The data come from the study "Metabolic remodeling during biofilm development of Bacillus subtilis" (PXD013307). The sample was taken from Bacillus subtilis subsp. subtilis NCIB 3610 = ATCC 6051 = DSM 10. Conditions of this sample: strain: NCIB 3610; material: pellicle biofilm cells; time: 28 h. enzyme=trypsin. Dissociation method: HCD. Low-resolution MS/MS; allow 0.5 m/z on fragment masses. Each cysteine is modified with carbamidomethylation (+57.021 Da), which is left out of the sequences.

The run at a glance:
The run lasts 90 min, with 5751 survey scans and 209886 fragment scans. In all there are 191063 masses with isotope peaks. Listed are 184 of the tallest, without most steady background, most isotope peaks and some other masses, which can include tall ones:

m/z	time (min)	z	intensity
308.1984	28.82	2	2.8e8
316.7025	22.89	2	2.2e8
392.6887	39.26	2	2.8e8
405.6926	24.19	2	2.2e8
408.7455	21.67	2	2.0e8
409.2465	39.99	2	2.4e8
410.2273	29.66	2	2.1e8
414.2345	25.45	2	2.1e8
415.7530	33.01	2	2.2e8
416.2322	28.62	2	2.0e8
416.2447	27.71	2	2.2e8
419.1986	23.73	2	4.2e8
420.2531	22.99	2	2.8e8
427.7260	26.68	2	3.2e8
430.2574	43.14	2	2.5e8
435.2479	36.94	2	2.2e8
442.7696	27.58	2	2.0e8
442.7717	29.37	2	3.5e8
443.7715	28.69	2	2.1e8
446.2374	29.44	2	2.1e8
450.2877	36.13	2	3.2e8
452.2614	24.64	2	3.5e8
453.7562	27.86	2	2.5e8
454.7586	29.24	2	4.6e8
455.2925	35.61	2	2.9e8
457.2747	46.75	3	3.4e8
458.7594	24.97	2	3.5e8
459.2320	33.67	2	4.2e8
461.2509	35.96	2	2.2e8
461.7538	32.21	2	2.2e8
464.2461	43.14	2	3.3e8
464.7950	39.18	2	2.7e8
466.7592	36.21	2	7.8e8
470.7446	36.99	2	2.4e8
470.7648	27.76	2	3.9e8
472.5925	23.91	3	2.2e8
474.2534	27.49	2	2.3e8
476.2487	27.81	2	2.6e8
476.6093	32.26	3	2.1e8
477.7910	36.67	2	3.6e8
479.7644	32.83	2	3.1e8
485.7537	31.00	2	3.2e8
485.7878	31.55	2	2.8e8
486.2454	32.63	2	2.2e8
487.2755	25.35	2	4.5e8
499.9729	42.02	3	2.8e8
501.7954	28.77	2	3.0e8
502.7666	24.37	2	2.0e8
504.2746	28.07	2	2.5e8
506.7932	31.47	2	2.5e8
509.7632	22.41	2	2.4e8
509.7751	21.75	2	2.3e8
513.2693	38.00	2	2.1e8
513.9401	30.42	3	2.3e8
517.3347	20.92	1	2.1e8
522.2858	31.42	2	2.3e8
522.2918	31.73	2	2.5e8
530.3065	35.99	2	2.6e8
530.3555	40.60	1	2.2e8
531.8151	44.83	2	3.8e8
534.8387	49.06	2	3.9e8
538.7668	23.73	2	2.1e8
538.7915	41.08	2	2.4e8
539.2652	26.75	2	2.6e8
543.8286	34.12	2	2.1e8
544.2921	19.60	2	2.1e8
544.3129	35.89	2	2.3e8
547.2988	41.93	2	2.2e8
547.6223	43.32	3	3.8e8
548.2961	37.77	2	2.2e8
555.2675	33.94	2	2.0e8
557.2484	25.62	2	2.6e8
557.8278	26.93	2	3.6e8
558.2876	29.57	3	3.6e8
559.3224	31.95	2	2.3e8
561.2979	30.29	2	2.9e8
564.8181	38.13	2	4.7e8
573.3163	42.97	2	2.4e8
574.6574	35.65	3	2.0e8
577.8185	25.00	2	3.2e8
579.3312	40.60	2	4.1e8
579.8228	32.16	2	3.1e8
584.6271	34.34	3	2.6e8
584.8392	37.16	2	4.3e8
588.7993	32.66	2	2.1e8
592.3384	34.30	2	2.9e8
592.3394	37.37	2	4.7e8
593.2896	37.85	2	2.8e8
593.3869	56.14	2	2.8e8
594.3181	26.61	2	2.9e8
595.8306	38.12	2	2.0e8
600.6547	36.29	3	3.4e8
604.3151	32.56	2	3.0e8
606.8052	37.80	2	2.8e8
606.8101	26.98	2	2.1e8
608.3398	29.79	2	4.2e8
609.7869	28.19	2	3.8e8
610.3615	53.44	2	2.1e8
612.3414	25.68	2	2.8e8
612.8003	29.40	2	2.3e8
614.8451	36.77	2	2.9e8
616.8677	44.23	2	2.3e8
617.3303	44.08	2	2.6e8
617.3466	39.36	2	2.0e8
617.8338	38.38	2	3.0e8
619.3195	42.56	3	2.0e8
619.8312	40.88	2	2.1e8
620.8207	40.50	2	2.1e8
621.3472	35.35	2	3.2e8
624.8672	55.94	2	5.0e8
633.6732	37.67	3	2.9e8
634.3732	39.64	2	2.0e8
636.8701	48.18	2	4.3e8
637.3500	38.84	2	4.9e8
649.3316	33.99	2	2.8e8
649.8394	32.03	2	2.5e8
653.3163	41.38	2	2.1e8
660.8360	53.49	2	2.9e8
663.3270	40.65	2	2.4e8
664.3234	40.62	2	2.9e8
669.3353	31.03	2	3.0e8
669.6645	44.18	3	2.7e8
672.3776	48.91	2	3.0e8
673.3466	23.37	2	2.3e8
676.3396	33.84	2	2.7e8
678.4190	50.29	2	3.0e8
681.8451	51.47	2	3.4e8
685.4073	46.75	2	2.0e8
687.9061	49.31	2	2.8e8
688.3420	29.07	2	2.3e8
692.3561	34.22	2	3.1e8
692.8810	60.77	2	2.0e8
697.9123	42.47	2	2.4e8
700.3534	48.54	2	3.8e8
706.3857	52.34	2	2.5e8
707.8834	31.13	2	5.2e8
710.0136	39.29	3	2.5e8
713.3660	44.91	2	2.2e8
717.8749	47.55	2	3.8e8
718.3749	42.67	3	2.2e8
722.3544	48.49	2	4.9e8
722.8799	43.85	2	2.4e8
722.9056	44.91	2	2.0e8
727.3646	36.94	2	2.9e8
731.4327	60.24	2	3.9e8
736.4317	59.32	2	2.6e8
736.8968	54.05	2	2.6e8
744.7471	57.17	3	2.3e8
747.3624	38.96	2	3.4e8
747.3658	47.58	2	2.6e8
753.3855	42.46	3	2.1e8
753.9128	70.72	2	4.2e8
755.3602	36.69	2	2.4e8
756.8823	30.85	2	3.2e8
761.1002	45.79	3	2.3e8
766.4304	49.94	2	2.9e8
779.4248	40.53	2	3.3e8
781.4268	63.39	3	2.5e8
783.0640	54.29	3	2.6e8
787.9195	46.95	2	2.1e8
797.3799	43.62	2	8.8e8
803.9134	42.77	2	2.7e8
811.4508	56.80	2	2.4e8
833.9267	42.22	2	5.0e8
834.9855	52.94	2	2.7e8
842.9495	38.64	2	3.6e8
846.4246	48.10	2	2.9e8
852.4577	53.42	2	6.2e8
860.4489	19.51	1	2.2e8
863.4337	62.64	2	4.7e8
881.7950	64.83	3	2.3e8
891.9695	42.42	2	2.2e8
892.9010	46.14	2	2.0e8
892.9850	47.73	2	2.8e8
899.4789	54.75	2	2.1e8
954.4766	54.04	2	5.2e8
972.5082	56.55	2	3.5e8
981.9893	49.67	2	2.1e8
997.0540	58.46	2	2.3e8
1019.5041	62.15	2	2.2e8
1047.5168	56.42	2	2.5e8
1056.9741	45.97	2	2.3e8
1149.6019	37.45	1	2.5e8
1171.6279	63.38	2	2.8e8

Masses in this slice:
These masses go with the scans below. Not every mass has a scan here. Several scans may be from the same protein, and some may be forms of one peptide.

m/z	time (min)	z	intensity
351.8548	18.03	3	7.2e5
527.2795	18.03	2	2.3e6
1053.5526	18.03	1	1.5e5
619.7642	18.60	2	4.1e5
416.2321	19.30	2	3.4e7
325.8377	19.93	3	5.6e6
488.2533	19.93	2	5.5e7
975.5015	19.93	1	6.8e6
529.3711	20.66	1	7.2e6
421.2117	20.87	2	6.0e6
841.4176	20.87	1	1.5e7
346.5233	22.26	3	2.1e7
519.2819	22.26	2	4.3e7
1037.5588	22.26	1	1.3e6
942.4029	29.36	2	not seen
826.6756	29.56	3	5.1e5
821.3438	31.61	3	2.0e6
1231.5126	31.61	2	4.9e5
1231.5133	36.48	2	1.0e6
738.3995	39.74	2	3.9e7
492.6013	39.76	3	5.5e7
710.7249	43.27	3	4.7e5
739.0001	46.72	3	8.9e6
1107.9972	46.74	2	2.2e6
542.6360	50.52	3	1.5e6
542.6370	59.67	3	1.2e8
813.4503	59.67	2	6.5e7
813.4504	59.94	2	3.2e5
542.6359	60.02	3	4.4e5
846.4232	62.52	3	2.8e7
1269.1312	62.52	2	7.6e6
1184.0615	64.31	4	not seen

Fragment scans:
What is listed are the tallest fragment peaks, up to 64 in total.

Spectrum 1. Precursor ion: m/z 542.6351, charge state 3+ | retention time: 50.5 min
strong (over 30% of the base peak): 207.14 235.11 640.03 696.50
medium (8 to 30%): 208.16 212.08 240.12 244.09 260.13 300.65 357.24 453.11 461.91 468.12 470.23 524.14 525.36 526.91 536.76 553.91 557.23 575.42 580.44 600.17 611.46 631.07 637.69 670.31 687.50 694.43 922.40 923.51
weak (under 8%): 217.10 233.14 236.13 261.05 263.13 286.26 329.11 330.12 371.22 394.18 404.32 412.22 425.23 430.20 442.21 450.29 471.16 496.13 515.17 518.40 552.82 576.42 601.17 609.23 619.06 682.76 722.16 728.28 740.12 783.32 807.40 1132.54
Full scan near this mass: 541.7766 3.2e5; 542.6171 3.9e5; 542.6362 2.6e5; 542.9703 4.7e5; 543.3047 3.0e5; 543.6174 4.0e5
Best candidate: SFIGDALDHLSPLIK
Confidence in the match: near certain, 99%
Runners-up: -
Protein: Pulcherriminic acid synthase (cypX, O34926)
Assignments: 207.14 (a2); 235.11 (b2); 260.13 (y2); 404.32 (y7++); 461.91 (y8++); 470.23 (y4); 471.16 (y4 isotope); 518.40 (y9++); 536.76 (prec-H2O+++); 553.91 (y10++); 557.23 (y5); 611.46 (y11++); 640.03 (y12++); 670.31 (y6); 687.50 (y13-H2O++); 696.50 (y13++); 807.40 (y7); 922.40 (y8); 923.51 (y8 isotope)

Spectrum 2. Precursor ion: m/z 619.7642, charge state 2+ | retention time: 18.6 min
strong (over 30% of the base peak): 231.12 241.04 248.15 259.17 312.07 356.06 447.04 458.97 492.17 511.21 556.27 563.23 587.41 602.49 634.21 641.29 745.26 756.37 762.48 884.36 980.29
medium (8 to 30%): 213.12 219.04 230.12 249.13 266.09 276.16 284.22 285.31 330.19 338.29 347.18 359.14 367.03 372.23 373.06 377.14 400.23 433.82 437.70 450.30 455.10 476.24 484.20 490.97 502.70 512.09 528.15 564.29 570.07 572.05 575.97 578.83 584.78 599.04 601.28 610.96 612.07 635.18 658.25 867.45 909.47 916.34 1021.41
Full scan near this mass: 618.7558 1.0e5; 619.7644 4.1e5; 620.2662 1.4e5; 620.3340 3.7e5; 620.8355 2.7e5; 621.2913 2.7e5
Best candidate: EEAM(+15.99)QAADETK
Confidence in the match: near certain, 99%
Runners-up: -
Protein: Uncharacterized protein YtxH (ytxH, P40780)
Assignments: 230.12 (y2-H2O); 231.12 (a2); 241.04 (b2-H2O); 248.15 (y2); 259.17 (b2); 312.07 (b3-H2O); 330.19 (b3); 359.14 (y3-H2O); 377.14 (y3); 492.17 (y4); 563.23 (y5); 564.29 (y5 isotope); 610.96 (prec-H2O++); 634.21 (y6); 635.18 (y6 isotope); 658.25 (b6-H2O); 762.48 (y7); 909.47 (y8); 980.29 (y9)

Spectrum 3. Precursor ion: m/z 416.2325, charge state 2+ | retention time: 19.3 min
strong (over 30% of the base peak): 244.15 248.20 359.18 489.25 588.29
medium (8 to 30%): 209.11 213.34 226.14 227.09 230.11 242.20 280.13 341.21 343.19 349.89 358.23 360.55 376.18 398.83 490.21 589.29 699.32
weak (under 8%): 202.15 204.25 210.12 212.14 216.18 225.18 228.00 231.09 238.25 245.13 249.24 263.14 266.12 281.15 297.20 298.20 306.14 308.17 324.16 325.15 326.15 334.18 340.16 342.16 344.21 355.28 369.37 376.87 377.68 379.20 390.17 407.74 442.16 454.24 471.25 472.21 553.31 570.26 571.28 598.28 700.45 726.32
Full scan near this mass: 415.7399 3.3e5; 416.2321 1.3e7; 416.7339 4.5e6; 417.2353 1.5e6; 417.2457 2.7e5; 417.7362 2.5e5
Best candidate: DQVLQTK
Confidence in the match: very likely, 90%
Runners-up: -
Protein: Uncharacterized protein YtxH (ytxH, P40780)
Assignments: 216.18 (a2); 226.14 (b2-H2O); 227.09 (b2-NH3); 230.11 (y2-H2O); 244.15 (b2); 248.20 (y2); 326.15 (b3-NH3); 343.19 (b3); 349.89 (y6-H2O++); 358.23 (y3-H2O); 359.18 (y6++ or y3-NH3); 376.18 (y3); 471.25 (y4-H2O); 489.25 (y4); 490.21 (y4 isotope); 570.26 (y5-H2O); 588.29 (y5); 589.29 (y5 isotope); 699.32 (y6-NH3); 700.45 (y6-NH3 isotope)

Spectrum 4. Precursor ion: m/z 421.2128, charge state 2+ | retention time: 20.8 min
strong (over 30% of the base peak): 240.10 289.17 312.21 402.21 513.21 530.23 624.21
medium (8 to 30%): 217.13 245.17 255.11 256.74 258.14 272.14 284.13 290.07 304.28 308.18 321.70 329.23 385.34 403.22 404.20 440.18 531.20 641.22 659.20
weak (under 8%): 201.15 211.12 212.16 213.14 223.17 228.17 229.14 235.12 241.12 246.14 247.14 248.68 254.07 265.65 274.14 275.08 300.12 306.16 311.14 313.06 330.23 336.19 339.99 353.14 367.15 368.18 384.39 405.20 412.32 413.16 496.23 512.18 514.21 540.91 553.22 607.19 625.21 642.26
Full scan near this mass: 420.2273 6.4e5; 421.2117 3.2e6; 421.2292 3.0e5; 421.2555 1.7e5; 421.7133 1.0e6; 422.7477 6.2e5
Best candidate: (-17.03)-QAEQLNR
Confidence in the match: very likely, 95%
Runners-up: -
Protein: Uncharacterized protein YtxH (ytxH, P40780)
Assignments: 272.14 (y2-NH3); 284.13 (a3); 289.17 (y2); 312.21 (b3); 402.21 (y3); 403.22 (y3 isotope); 440.18 (b4); 530.23 (y4); 531.20 (y4 isotope); 553.22 (b5); 659.20 (y5)

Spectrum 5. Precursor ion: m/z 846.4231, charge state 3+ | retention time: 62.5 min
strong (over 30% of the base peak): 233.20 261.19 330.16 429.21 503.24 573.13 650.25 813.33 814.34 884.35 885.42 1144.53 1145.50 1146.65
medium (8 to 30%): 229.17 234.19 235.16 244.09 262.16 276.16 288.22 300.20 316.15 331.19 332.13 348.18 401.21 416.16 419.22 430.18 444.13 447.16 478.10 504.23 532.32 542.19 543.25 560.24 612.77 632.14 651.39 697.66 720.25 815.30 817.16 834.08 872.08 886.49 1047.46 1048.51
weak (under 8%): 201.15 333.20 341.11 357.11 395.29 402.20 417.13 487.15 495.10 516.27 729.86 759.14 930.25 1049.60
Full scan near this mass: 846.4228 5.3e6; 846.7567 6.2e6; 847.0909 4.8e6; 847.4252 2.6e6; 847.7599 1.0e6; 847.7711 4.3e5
Best candidate: LFSVLSDQFQNNPYAYFSQLR
Confidence in the match: near certain, 99%
Runners-up: -
Protein: Pulcherriminic acid synthase (cypX, O34926)
Assignments: 233.20 (a2); 261.19 (b2); 288.22 (y2); 330.16 (b3-H2O); 348.18 (b3); 416.16 (y3); 419.22 (a4); 429.21 (b4-H2O); 430.18 (b4-H2O isotope); 447.16 (b4); 503.24 (y4); 504.23 (y4 isotope); 532.32 (a5); 542.19 (b5-H2O); 560.24 (b5); 650.25 (y5); 651.39 (y5 isotope); 813.33 (y6); 814.34 (y6 isotope); 884.35 (y7); 885.42 (y7 isotope); 1047.46 (y8); 1048.51 (y8 isotope); 1144.53 (y9); 1145.50 (y9 isotope)

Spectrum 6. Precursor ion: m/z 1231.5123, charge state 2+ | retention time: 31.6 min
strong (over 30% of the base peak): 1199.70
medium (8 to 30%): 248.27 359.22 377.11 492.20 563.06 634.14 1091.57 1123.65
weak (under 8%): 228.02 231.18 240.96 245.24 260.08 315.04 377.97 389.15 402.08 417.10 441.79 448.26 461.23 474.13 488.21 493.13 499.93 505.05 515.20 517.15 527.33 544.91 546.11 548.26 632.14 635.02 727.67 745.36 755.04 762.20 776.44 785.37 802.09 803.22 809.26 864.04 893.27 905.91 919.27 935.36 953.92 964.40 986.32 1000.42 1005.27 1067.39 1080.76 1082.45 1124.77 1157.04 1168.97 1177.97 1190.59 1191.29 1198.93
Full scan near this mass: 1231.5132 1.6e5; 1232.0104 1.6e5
Against scan 2, the neutral mass is about 1223.50 Da heavier. Shared peaks include that scan's y2, y3, y6 and y7.
Best candidate: TDSSTAM(+15.99)QDMREEAMQAADETK
Confidence in the match: likely, 75%
Runners-up: TDSSTAMQDM(+15.99)REEAMQAADETK - long shot, 25%
Same sequence; the site is what is uncertain.
Protein: Uncharacterized protein YtxH (ytxH, P40780)
Assignments, assuming the first: 248.27 (y2); 359.22 (y3-H2O); 377.11 (y3); 377.97 (y3 isotope); 492.20 (y4 or b5); 563.06 (b6 or y5); 634.14 (y6); 635.02 (y6 isotope); 745.36 (y7-NH3); 762.20 (y7); 893.27 (y8); 935.36 (b9-H2O); 964.40 (y9); 1123.65 (y20++)

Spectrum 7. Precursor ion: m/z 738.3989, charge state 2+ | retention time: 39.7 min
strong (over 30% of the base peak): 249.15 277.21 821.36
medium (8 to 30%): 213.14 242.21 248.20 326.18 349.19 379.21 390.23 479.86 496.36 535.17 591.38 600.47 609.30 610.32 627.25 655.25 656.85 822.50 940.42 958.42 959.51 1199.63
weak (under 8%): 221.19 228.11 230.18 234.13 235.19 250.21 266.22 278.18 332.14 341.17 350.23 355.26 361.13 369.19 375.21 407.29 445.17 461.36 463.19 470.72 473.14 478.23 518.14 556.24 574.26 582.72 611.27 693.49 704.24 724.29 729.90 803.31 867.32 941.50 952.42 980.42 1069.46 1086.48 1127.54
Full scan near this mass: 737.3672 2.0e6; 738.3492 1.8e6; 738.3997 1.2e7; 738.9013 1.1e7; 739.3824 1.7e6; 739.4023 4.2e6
Best candidate: YILQHPDIFTTK
Confidence in the match: near certain, 99%
Runners-up: -
Protein: Pulcherriminic acid synthase (cypX, O34926)
Assignments: 230.18 (y2-H2O); 248.20 (y2); 249.15 (a2); 277.21 (b2); 332.14 (y3-NH3); 349.19 (y3); 350.23 (y3 isotope); 390.23 (b3); 478.23 (y4-H2O); 479.86 (y8++); 496.36 (y4); 518.14 (b4); 591.38 (y5-H2O or y10-H2O++); 600.47 (y10++); 609.30 (y5); 627.25 (a5); 655.25 (b5); 724.29 (y6); 803.31 (y7-H2O); 821.36 (y7); 822.50 (y7 isotope); 867.32 (b7); 940.42 (y8-H2O); 958.42 (y8); 959.51 (y8 isotope); 980.42 (b8); 1069.46 (y9-NH3); 1086.48 (y9); 1127.54 (b9); 1199.63 (y10)

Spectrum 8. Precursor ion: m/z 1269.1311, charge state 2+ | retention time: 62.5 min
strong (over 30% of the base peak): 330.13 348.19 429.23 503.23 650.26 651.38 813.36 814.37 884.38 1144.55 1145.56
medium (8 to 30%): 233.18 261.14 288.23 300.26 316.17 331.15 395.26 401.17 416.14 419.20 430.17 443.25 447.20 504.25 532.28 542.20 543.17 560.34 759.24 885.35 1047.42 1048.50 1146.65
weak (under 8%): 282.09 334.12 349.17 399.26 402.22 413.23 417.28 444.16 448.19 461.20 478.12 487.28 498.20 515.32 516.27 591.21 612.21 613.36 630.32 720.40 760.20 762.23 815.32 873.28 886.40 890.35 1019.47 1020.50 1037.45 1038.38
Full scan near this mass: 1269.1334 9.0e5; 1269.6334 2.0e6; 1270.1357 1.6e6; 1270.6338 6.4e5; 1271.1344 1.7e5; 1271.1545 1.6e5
Same neutral mass as scan 5, in a different charge state and at about the same time. The peaks in common include that scan's y2, y3, y4, y5, y6, y7, y8 and y9.
Best candidate: LFSVLSDQFQNNPYAYFSQLR
Confidence in the match: near certain, 99%
Runners-up: -
Protein: Pulcherriminic acid synthase (cypX, O34926)
Assignments: 233.18 (a2); 261.14 (b2); 288.23 (y2); 330.13 (b3-H2O); 348.19 (b3); 399.26 (y3-NH3); 416.14 (y3); 417.28 (y3 isotope); 419.20 (a4); 429.23 (b4-H2O); 430.17 (b4-H2O isotope); 447.20 (b4); 448.19 (b4 isotope); 503.23 (y4); 504.25 (y4 isotope); 532.28 (a5); 542.20 (b5-H2O); 560.34 (b5); 650.26 (y5); 651.38 (y5 isotope); 762.23 (b7); 813.36 (y6); 814.37 (y6 isotope); 873.28 (b8-NH3); 884.38 (y7); 890.35 (b8); 1019.47 (b9-H2O); 1020.50 (b9-NH3); 1037.45 (b9); 1047.42 (y8); 1144.55 (y9)

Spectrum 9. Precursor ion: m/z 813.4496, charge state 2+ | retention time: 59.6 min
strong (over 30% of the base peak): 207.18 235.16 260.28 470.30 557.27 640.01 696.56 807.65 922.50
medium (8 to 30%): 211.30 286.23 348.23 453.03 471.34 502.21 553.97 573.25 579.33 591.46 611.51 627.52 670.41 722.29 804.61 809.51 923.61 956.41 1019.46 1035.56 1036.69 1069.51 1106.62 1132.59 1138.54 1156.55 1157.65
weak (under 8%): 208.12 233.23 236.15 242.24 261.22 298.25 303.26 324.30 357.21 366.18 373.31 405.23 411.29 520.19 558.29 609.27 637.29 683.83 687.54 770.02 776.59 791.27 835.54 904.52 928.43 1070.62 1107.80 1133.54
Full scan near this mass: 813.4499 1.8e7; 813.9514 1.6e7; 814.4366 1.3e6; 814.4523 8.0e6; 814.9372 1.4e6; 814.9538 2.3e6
The same neutral mass as scan 1, at another charge, but 9 min later. Shared peaks include scan 1's y5, y6, y7, y8, y10++, y11++, y12++ and y13++.
Best candidate: SFIGDALDHLSPLIK
Confidence in the match: near certain, 99%
Runners-up: -
Protein: Pulcherriminic acid synthase (cypX, O34926)
Assignments: 207.18 (a2); 235.16 (b2); 242.24 (y2-H2O); 260.28 (y2); 348.23 (b3); 373.31 (y3); 405.23 (b4); 470.30 (y4); 471.34 (y4 isotope); 502.21 (b5-H2O); 520.19 (b5); 553.97 (y10++); 557.27 (y5); 558.29 (y5 isotope); 573.25 (b6-H2O); 611.51 (y11++); 627.52 (b12++); 640.01 (y12++); 670.41 (y6); 683.83 (b13++); 696.56 (y13++); 770.02 (y14++); 791.27 (a8); 804.61 (prec-H2O++); 807.65 (y7); 904.52 (y8-H2O); 922.50 (y8); 923.61 (y8 isotope); 928.43 (a9); 956.41 (b9); 1035.56 (y9); 1036.69 (y9 isotope); 1069.51 (b10); 1070.62 (b10 isotope); 1106.62 (y10); 1107.80 (y10 isotope); 1138.54 (b11-H2O); 1156.55 (b11); 1157.65 (b11 isotope)

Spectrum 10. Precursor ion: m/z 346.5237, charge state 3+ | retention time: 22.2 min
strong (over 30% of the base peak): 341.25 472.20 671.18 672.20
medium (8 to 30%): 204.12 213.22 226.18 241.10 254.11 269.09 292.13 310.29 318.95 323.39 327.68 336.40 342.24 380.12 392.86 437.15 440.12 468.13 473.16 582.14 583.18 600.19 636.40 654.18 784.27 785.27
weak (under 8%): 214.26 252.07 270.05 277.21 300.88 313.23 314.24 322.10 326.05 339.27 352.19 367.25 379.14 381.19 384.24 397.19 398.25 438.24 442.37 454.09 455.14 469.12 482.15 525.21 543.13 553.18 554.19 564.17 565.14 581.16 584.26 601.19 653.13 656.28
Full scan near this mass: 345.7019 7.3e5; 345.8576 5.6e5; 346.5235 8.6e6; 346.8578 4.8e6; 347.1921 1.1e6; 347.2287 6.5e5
Best candidate: GPVLAQMHGK
Confidence in the match: near certain, 99%
Runners-up: -
Protein: Pulcherriminic acid synthase (cypX, O34926)
Assignments: 204.12 (y2); 226.18 (a3); 254.11 (b3); 336.40 (y6++); 341.25 (y3); 367.25 (b4); 392.86 (y7++); 437.15 (b9-H2O++); 442.37 (y8++); 472.20 (y4); 473.16 (y4 isotope); 600.19 (y5); 601.19 (y5 isotope); 671.18 (y6); 672.20 (y6 isotope); 784.27 (y7); 785.27 (y7 isotope)

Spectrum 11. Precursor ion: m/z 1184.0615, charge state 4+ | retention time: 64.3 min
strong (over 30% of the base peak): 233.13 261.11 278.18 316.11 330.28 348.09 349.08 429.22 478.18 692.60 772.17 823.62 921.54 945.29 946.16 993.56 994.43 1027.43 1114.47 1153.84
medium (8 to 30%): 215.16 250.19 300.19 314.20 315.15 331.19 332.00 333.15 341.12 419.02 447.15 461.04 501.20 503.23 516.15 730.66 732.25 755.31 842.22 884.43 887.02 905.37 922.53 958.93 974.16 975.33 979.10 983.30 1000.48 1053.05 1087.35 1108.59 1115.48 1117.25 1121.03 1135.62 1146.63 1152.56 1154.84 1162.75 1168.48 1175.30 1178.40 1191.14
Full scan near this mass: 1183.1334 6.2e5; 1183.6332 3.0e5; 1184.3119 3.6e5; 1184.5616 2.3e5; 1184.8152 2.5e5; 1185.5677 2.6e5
Compared with scan 8, the neutral mass is about 2195.97 Da heavier. The peaks in common include scan 8's b2, b3 and b4.
Best candidate: LFSVLSDQFQNNPYAYFSQLREEDPVHYEESIDSYFISR
Confidence in the match: very likely, 90%
Runners-up: -
Protein: Pulcherriminic acid synthase (cypX, O34926)
Assignments: 233.13 (a2); 261.11 (b2); 348.09 (b3); 447.15 (b4); 755.31 (y6-NH3 or y12++); 772.17 (y6); 921.54 (y15++); 979.10 (y16++); 983.30 (y8-NH3); 1000.48 (y8); 1027.43 (y25+++); 1087.35 (y9); 1114.47 (y27+++)

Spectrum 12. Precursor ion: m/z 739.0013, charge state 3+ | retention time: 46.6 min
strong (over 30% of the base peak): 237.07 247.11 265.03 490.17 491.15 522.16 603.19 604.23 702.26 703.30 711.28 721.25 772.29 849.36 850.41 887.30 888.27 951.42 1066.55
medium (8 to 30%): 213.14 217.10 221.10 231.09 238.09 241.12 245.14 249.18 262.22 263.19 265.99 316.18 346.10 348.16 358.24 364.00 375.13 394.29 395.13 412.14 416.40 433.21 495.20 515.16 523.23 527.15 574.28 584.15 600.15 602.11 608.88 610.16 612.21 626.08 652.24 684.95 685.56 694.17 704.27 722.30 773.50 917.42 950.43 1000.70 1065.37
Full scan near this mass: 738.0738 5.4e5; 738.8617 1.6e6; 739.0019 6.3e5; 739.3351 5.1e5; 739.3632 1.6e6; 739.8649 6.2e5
Best candidate: EEDPVHYEESIDSYFISR
Confidence in the match: very likely, 90%
Runners-up: -
Protein: Pulcherriminic acid synthase (cypX, O34926)
Assignments: 231.09 (a2); 262.22 (y2); 346.10 (a3); 375.13 (y3); 522.16 (y4); 772.29 (y6); 887.30 (y7); 888.27 (y7 isotope)

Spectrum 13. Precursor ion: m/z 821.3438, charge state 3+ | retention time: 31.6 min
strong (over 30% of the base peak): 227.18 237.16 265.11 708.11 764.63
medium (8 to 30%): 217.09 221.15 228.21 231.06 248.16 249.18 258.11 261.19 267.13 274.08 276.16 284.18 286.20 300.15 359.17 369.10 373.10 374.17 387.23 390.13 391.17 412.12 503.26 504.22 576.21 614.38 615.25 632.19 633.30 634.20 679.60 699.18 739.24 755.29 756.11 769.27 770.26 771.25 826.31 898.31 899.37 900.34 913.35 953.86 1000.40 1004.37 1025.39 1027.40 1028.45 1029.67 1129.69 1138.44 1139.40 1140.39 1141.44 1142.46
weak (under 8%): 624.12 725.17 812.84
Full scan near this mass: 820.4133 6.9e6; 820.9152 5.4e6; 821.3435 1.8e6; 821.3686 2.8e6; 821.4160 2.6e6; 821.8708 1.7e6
Best candidate: TDSSTAM(+15.99)QDMREEAMQAADETK
Confidence in the match: very likely, 85%
Runners-up: something unlisted - long shot, 15%
Protein: Uncharacterized protein YtxH (ytxH, P40780)
Assignments: 217.09 (b2); 248.16 (y2); 276.16 (a3); 286.20 (b3-H2O); 359.17 (y3-H2O); 373.10 (b4-H2O); 634.20 (y6 or y16+++); 755.29 (y13++); 812.84 (y14++)

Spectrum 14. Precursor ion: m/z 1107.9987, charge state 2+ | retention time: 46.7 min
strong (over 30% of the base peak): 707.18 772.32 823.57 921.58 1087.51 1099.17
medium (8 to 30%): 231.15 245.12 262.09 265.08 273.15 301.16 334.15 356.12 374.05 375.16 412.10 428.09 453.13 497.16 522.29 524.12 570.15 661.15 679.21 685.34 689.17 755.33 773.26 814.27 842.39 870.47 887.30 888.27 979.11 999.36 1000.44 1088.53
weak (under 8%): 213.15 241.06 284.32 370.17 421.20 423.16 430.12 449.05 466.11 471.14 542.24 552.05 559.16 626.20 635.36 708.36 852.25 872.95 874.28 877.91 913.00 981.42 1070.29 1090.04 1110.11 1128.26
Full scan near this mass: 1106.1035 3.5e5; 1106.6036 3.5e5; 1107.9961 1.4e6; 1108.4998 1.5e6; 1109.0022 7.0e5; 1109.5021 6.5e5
Same neutral mass as scan 12, in a different charge state and at about the same time. The peaks in common include that scan's y2, y3, y4, y6 and y7.
Best candidate: EEDPVHYEESIDSYFISR
Confidence in the match: near certain, 99%
Runners-up: -
Protein: Pulcherriminic acid synthase (cypX, O34926)
Assignments: 231.15 (a2); 241.06 (b2-H2O); 245.12 (y2-NH3); 262.09 (y2); 356.12 (b3-H2O); 374.05 (b3); 375.16 (y3); 453.13 (b4-H2O); 471.14 (b4); 522.29 (y4); 542.24 (a5); 552.05 (b5-H2O); 570.15 (b5); 679.21 (a6); 685.34 (y5); 689.17 (b6-H2O); 707.18 (b6); 708.36 (b6 isotope); 755.33 (y6-NH3 or y12++); 772.32 (y6); 773.26 (y6 isotope); 823.57 (y13++); 842.39 (a7); 852.25 (b7-H2O); 872.95 (y14++); 887.30 (y7); 888.27 (y7 isotope); 921.58 (y15++); 979.11 (y16++); 981.42 (b8-H2O); 999.36 (b8); 1000.44 (y8); 1087.51 (y9); 1088.53 (y9 isotope); 1099.17 (prec-H2O++); 1128.26 (b9)

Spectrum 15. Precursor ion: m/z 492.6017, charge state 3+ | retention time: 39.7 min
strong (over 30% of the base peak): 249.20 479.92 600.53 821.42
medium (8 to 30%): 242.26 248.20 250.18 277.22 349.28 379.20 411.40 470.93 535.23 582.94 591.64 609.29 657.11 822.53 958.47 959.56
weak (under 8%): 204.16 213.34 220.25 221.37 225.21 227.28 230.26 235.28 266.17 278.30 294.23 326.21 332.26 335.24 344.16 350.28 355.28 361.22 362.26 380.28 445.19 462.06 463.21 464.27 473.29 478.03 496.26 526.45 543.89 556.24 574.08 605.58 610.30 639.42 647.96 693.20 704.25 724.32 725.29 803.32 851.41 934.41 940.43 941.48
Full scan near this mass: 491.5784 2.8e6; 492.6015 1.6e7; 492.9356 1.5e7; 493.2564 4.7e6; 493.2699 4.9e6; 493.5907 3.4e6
Same neutral mass as scan 7, in a different charge state and at about the same time. The peaks in common include that scan's y3, y4, y5, y6, y7, y8, y8++ and y10++.
Best candidate: YILQHPDIFTTK
Confidence in the match: near certain, 99%
Runners-up: -
Protein: Pulcherriminic acid synthase (cypX, O34926)
Assignments: 248.20 (y2); 249.20 (a2); 277.22 (b2); 349.28 (y3); 350.28 (y3 isotope); 411.40 (y7++); 470.93 (y8-H2O++); 479.92 (y8++); 496.26 (y4); 535.23 (y9-NH3++ or y9-H2O++); 543.89 (y9++); 600.53 (y10++); 609.29 (y5); 610.30 (y5 isotope); 657.11 (y11++); 724.32 (y6); 725.29 (y6 isotope); 821.42 (y7); 822.53 (y7 isotope); 958.47 (y8); 959.56 (y8 isotope)

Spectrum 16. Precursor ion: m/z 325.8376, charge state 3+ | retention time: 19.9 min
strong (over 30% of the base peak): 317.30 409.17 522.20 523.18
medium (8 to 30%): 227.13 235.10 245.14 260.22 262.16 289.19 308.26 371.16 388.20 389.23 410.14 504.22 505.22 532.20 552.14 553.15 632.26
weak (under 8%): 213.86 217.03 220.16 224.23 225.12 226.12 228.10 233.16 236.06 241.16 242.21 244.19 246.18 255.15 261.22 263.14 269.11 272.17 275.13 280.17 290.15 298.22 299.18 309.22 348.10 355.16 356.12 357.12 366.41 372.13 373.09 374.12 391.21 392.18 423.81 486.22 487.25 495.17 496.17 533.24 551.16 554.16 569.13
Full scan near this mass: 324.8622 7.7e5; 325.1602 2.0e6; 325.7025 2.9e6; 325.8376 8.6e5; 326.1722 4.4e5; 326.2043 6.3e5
Best candidate: EDVKDELK
Confidence in the match: near certain, 99%
Runners-up: -
Protein: Uncharacterized protein YtxH (ytxH, P40780)
Assignments: 217.03 (a2); 227.13 (b2-H2O); 245.14 (b2); 260.22 (y2); 389.23 (y3); 504.22 (y4); 632.26 (y5)

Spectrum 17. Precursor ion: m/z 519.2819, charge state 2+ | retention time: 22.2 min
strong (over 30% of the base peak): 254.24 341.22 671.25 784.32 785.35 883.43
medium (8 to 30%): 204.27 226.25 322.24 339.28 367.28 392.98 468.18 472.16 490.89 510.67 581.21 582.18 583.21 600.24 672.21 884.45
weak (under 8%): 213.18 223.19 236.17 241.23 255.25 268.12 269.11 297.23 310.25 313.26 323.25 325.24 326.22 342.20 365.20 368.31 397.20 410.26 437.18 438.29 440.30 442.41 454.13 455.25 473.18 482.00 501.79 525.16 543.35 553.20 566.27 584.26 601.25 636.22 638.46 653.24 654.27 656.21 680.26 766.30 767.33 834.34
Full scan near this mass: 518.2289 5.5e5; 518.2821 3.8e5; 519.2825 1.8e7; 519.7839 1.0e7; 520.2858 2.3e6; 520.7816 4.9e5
Same neutral mass as scan 10, in a different charge state and at about the same time. The peaks in common include scan 10's b4, y2, y3, y4, y5, y6, y7 and y7++.
Best candidate: GPVLAQMHGK
Confidence in the match: near certain, 99%
Runners-up: -
Protein: Pulcherriminic acid synthase (cypX, O34926)
Assignments: 204.27 (y2); 226.25 (a3); 236.17 (b3-H2O); 254.24 (b3); 339.28 (a4); 341.22 (y3); 367.28 (b4); 368.31 (b4 isotope); 392.98 (y7++); 454.13 (y4-H2O); 472.16 (y4); 473.18 (y4 isotope); 490.89 (y9++); 566.27 (b6); 583.21 (y5-NH3); 584.26 (y5-NH3 isotope); 600.24 (y5); 601.25 (y5 isotope); 671.25 (y6); 672.21 (y6 isotope); 680.26 (b7-NH3); 784.32 (y7); 785.35 (y7 isotope); 834.34 (b8); 883.43 (y8); 884.45 (y8 isotope)

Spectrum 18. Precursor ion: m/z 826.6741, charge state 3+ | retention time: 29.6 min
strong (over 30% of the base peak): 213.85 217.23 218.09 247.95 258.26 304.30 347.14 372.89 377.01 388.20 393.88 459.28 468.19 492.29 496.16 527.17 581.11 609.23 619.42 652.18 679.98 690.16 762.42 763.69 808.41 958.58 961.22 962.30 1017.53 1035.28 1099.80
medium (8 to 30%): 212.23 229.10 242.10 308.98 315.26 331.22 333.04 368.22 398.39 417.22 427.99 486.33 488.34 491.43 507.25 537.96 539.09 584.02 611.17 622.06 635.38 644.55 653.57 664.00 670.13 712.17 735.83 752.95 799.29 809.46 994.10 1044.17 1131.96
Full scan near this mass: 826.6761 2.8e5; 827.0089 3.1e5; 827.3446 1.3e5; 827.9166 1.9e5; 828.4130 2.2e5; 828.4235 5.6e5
Best candidate: TDSSTAM(+15.99)QDMREEAM(+15.99)QAADETK
Confidence in the match: toss-up, 60%
Runners-up: TDSSTAM(+15.99)QDM(+15.99)REEAMQAADETK - long shot, 20%; TDSSTAMQDM(+15.99)REEAM(+15.99)QAADETK - long shot, 20%
Same sequence; the site is what is uncertain.
Protein: Uncharacterized protein YtxH (ytxH, P40780)
Assignments, assuming the first: 217.23 (b2); 304.30 (b3); 492.29 (y4 or b5); 762.42 (y7); 763.69 (y13++); 958.58 (y16++ or b17++); 994.10 (y17++ or b18++); 1131.96 (y20++)

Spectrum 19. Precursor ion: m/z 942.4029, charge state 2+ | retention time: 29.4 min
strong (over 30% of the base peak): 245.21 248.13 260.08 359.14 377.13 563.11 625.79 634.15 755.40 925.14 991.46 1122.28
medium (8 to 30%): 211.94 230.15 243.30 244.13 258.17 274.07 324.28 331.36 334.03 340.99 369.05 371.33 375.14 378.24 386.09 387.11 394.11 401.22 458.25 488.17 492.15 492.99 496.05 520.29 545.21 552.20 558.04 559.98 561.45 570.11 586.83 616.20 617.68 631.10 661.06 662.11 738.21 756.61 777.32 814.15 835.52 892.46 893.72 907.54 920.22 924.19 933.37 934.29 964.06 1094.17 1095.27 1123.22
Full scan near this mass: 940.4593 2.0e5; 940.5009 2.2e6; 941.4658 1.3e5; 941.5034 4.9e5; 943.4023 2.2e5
Compared with scan 2, the neutral mass is about 645.28 Da heavier. Recurring here: that scan's y2, y3, y4, y5 and y6.
Best candidate: MQDMREEAMQAADETK
Confidence in the match: near certain, 99%
Runners-up: -
Protein: Uncharacterized protein YtxH (ytxH, P40780)
Assignments: 230.15 (y2-H2O); 248.13 (y2); 260.08 (b2); 375.14 (b3); 377.13 (y3); 488.17 (b4-H2O); 492.15 (y4); 545.21 (y5-H2O); 563.11 (y5); 616.20 (y6-H2O); 625.79 (b10++); 634.15 (y6); 662.11 (b5); 755.40 (y13++); 920.22 (b7); 933.37 (prec-H2O++); 991.46 (b8); 1122.28 (b9); 1123.22 (b9 isotope)

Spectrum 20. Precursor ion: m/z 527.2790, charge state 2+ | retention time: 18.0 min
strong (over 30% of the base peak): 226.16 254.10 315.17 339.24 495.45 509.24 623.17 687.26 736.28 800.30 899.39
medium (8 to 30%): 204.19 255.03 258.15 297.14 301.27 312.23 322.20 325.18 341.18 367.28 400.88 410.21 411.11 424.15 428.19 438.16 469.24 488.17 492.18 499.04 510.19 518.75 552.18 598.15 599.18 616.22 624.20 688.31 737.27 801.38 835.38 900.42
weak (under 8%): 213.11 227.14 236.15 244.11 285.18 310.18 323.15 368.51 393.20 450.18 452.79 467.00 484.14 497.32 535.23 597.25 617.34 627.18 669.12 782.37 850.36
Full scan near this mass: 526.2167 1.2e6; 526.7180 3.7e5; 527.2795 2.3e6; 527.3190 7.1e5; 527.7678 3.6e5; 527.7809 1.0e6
Against scan 10, the neutral mass is about 15.99 Da heavier. Recurring here: scan 10's b3, b4, y2 and y3. Moved by the same mass, divided by the ion's charge: that scan's y4 to 488.17, y5 to 616.22, y6 to 687.26, y7 to 800.30, y7++ to 400.88.
Best candidate: GPVLAQM(+15.99)HGK
Confidence in the match: near certain, 99%
Runners-up: -
Protein: Pulcherriminic acid synthase (cypX, O34926)
Assignments: 204.19 (y2); 226.16 (a3); 236.15 (b3-H2O); 254.10 (b3); 341.18 (y3); 367.28 (b4); 400.88 (y7++); 410.21 (a5); 438.16 (b5); 450.18 (y8++); 488.17 (y4); 599.18 (y5-NH3); 616.22 (y5); 617.34 (y5 isotope); 687.26 (y6); 688.31 (y6 isotope); 782.37 (y7-H2O); 800.30 (y7); 801.38 (y7 isotope); 850.36 (b8); 899.39 (y8); 900.42 (y8 isotope)

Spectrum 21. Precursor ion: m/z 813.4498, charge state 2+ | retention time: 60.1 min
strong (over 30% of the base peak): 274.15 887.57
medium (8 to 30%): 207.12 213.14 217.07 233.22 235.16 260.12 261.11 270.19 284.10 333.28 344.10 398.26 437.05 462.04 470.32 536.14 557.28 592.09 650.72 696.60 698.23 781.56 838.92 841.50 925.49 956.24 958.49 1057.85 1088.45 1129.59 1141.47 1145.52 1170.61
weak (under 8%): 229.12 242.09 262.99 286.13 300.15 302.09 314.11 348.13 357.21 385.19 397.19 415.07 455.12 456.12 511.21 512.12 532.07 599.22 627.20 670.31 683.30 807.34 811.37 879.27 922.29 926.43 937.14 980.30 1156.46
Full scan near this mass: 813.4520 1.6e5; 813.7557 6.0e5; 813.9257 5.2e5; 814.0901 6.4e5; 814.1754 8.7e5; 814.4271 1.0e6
Same precursor as scan 9 and at about the same time. Recurring here: that scan's b9, b11, y2, y4, y5, y6, y7 and y13++.
Best candidate: SFIGDALDHLSPLIK
Confidence in the match: near certain, 99%
Runners-up: -
Protein: Pulcherriminic acid synthase (cypX, O34926)
Assignments: 207.12 (a2); 217.07 (b2-H2O); 235.16 (b2); 242.09 (y2-H2O); 260.12 (y2); 348.13 (b3); 462.04 (y8++); 470.32 (y4); 557.28 (y5); 670.31 (y6); 696.60 (y13++); 807.34 (y7); 956.24 (b9); 1156.46 (b11)

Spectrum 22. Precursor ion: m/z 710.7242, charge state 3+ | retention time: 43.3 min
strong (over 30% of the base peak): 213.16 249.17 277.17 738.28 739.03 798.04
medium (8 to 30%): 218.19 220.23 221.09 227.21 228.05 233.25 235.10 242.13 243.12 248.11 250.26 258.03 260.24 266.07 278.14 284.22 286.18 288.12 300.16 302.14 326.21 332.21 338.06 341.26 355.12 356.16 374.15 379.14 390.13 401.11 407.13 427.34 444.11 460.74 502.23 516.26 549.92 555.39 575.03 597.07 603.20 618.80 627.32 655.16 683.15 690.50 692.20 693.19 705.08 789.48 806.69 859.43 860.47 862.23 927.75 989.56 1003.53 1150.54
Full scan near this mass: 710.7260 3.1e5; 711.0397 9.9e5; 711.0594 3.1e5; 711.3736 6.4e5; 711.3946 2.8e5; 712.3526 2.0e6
Against scan 15, the neutral mass is about 654.37 Da heavier. The peaks in common include that scan's b2. Shifted by that mass, divided by the ion's charge: that scan's y3 to 1003.53 (y8 here), y4 to 1150.54 (y9 here), y7++ to 738.28 (y12++ here), y10++ to 927.75 (y15++ here).
Best candidate: YILQHPDIFTTK(+70.04)SLVER
Confidence in the match: likely, 80%
Runners-up: something unlisted - long shot, 20%
Protein: Pulcherriminic acid synthase (cypX, O34926), if the peptide is right
Assignments: 249.17 (a2); 277.17 (b2); 286.18 (y2-H2O); 390.13 (b3); 502.23 (y8++); 516.26 (y4); 555.39 (b9-H2O++); 603.20 (y5); 655.16 (b5); 738.28 (y12++); 798.04 (y13-H2O++); 927.75 (y15++); 1003.53 (y8); 1150.54 (y9)

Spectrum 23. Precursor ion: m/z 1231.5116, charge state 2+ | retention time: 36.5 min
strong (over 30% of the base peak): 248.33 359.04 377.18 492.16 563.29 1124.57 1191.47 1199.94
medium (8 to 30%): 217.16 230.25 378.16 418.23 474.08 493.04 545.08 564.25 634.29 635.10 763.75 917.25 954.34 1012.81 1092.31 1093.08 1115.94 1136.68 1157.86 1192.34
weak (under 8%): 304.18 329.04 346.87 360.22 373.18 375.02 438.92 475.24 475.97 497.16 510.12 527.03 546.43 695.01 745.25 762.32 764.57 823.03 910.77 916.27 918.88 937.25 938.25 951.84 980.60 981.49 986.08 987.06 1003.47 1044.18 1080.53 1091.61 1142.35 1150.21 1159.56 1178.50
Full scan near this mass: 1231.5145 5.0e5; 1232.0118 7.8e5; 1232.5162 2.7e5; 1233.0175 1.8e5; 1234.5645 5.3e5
Relative to scan 2, this peptide measures about 1223.49 Da heavier. Shared peaks include scan 2's y2, y3, y5, y6 and y7.
Best candidate: TDSSTAMQDMREEAM(+15.99)QAADETK
Confidence in the match: likely, 70%
Runners-up: TDSSTAMQDM(+15.99)REEAMQAADETK - long shot, 25%
Same sequence; the site is what is uncertain.
Protein: Uncharacterized protein YtxH (ytxH, P40780)
Assignments, assuming the first: 217.16 (b2); 230.25 (y2-H2O); 248.33 (y2); 304.18 (b3); 373.18 (b4-H2O); 377.18 (y3); 378.16 (y3 isotope); 474.08 (b5-H2O or y4-H2O); 492.16 (b5 or y4); 545.08 (b6-H2O); 563.29 (y5); 634.29 (y6); 745.25 (y7-NH3); 762.32 (y7); 937.25 (b9); 938.25 (b9 isotope)

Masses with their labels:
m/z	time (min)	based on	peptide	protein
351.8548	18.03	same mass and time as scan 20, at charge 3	GPVLAQM(+15.99)HGK	cypX
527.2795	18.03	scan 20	GPVLAQM(+15.99)HGK	cypX
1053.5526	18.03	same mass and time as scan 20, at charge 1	GPVLAQM(+15.99)HGK	cypX
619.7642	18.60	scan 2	EEAM(+15.99)QAADETK	ytxH
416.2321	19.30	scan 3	DQVLQTK	ytxH
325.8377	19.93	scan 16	EDVKDELK	ytxH
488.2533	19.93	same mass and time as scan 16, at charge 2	EDVKDELK	ytxH
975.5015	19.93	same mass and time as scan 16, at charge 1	EDVKDELK	ytxH
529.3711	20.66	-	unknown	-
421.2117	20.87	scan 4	(-17.03)-QAEQLNR	ytxH
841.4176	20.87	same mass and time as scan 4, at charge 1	(-17.03)-QAEQLNR	ytxH
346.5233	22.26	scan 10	GPVLAQMHGK	cypX
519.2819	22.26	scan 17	GPVLAQMHGK	cypX
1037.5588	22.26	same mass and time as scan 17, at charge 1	GPVLAQMHGK	cypX
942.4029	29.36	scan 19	MQDMREEAMQAADETK	ytxH
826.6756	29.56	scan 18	TDSSTAM(+15.99)QDMREEAM(+15.99)QAADETK (site uncertain)	ytxH
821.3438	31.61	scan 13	TDSSTAM(+15.99)QDMREEAMQAADETK	ytxH
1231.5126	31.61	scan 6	TDSSTAM(+15.99)QDMREEAMQAADETK (site uncertain)	ytxH
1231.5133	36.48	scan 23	TDSSTAMQDMREEAM(+15.99)QAADETK (site uncertain)	ytxH
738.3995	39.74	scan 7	YILQHPDIFTTK	cypX
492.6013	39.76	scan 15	YILQHPDIFTTK	cypX
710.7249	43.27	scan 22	YILQHPDIFTTK(+70.04)SLVER (uncertain)	cypX, if the peptide is right
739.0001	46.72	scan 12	EEDPVHYEESIDSYFISR	cypX
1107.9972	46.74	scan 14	EEDPVHYEESIDSYFISR	cypX
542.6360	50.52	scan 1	SFIGDALDHLSPLIK	cypX
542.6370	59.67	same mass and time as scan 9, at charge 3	SFIGDALDHLSPLIK	cypX
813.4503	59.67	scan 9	SFIGDALDHLSPLIK	cypX
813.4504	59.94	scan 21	SFIGDALDHLSPLIK	cypX
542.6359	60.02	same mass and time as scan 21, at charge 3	SFIGDALDHLSPLIK	cypX
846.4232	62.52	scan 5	LFSVLSDQFQNNPYAYFSQLR	cypX
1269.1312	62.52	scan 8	LFSVLSDQFQNNPYAYFSQLR	cypX
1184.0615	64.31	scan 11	LFSVLSDQFQNNPYAYFSQLREEDPVHYEESIDSYFISR	cypX

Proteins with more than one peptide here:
- Scans 1, 5, 7, 8, 9, 10, 11, 12, 14, 15, 17, 20 and 21: 6 peptides of Pulcherriminic acid synthase (cypX, O34926). These scans cover residues 7-45, 51-62, 74-83 and 95-109 of its 405 residues. Scan 22 may belong here too.
- Scans 2, 3, 4, 6, 13, 16, 18, 19 and 23: 6 peptides of Uncharacterized protein YtxH (ytxH, P40780). These scans cover residues 104-140 and 145-151 of its 151 residues.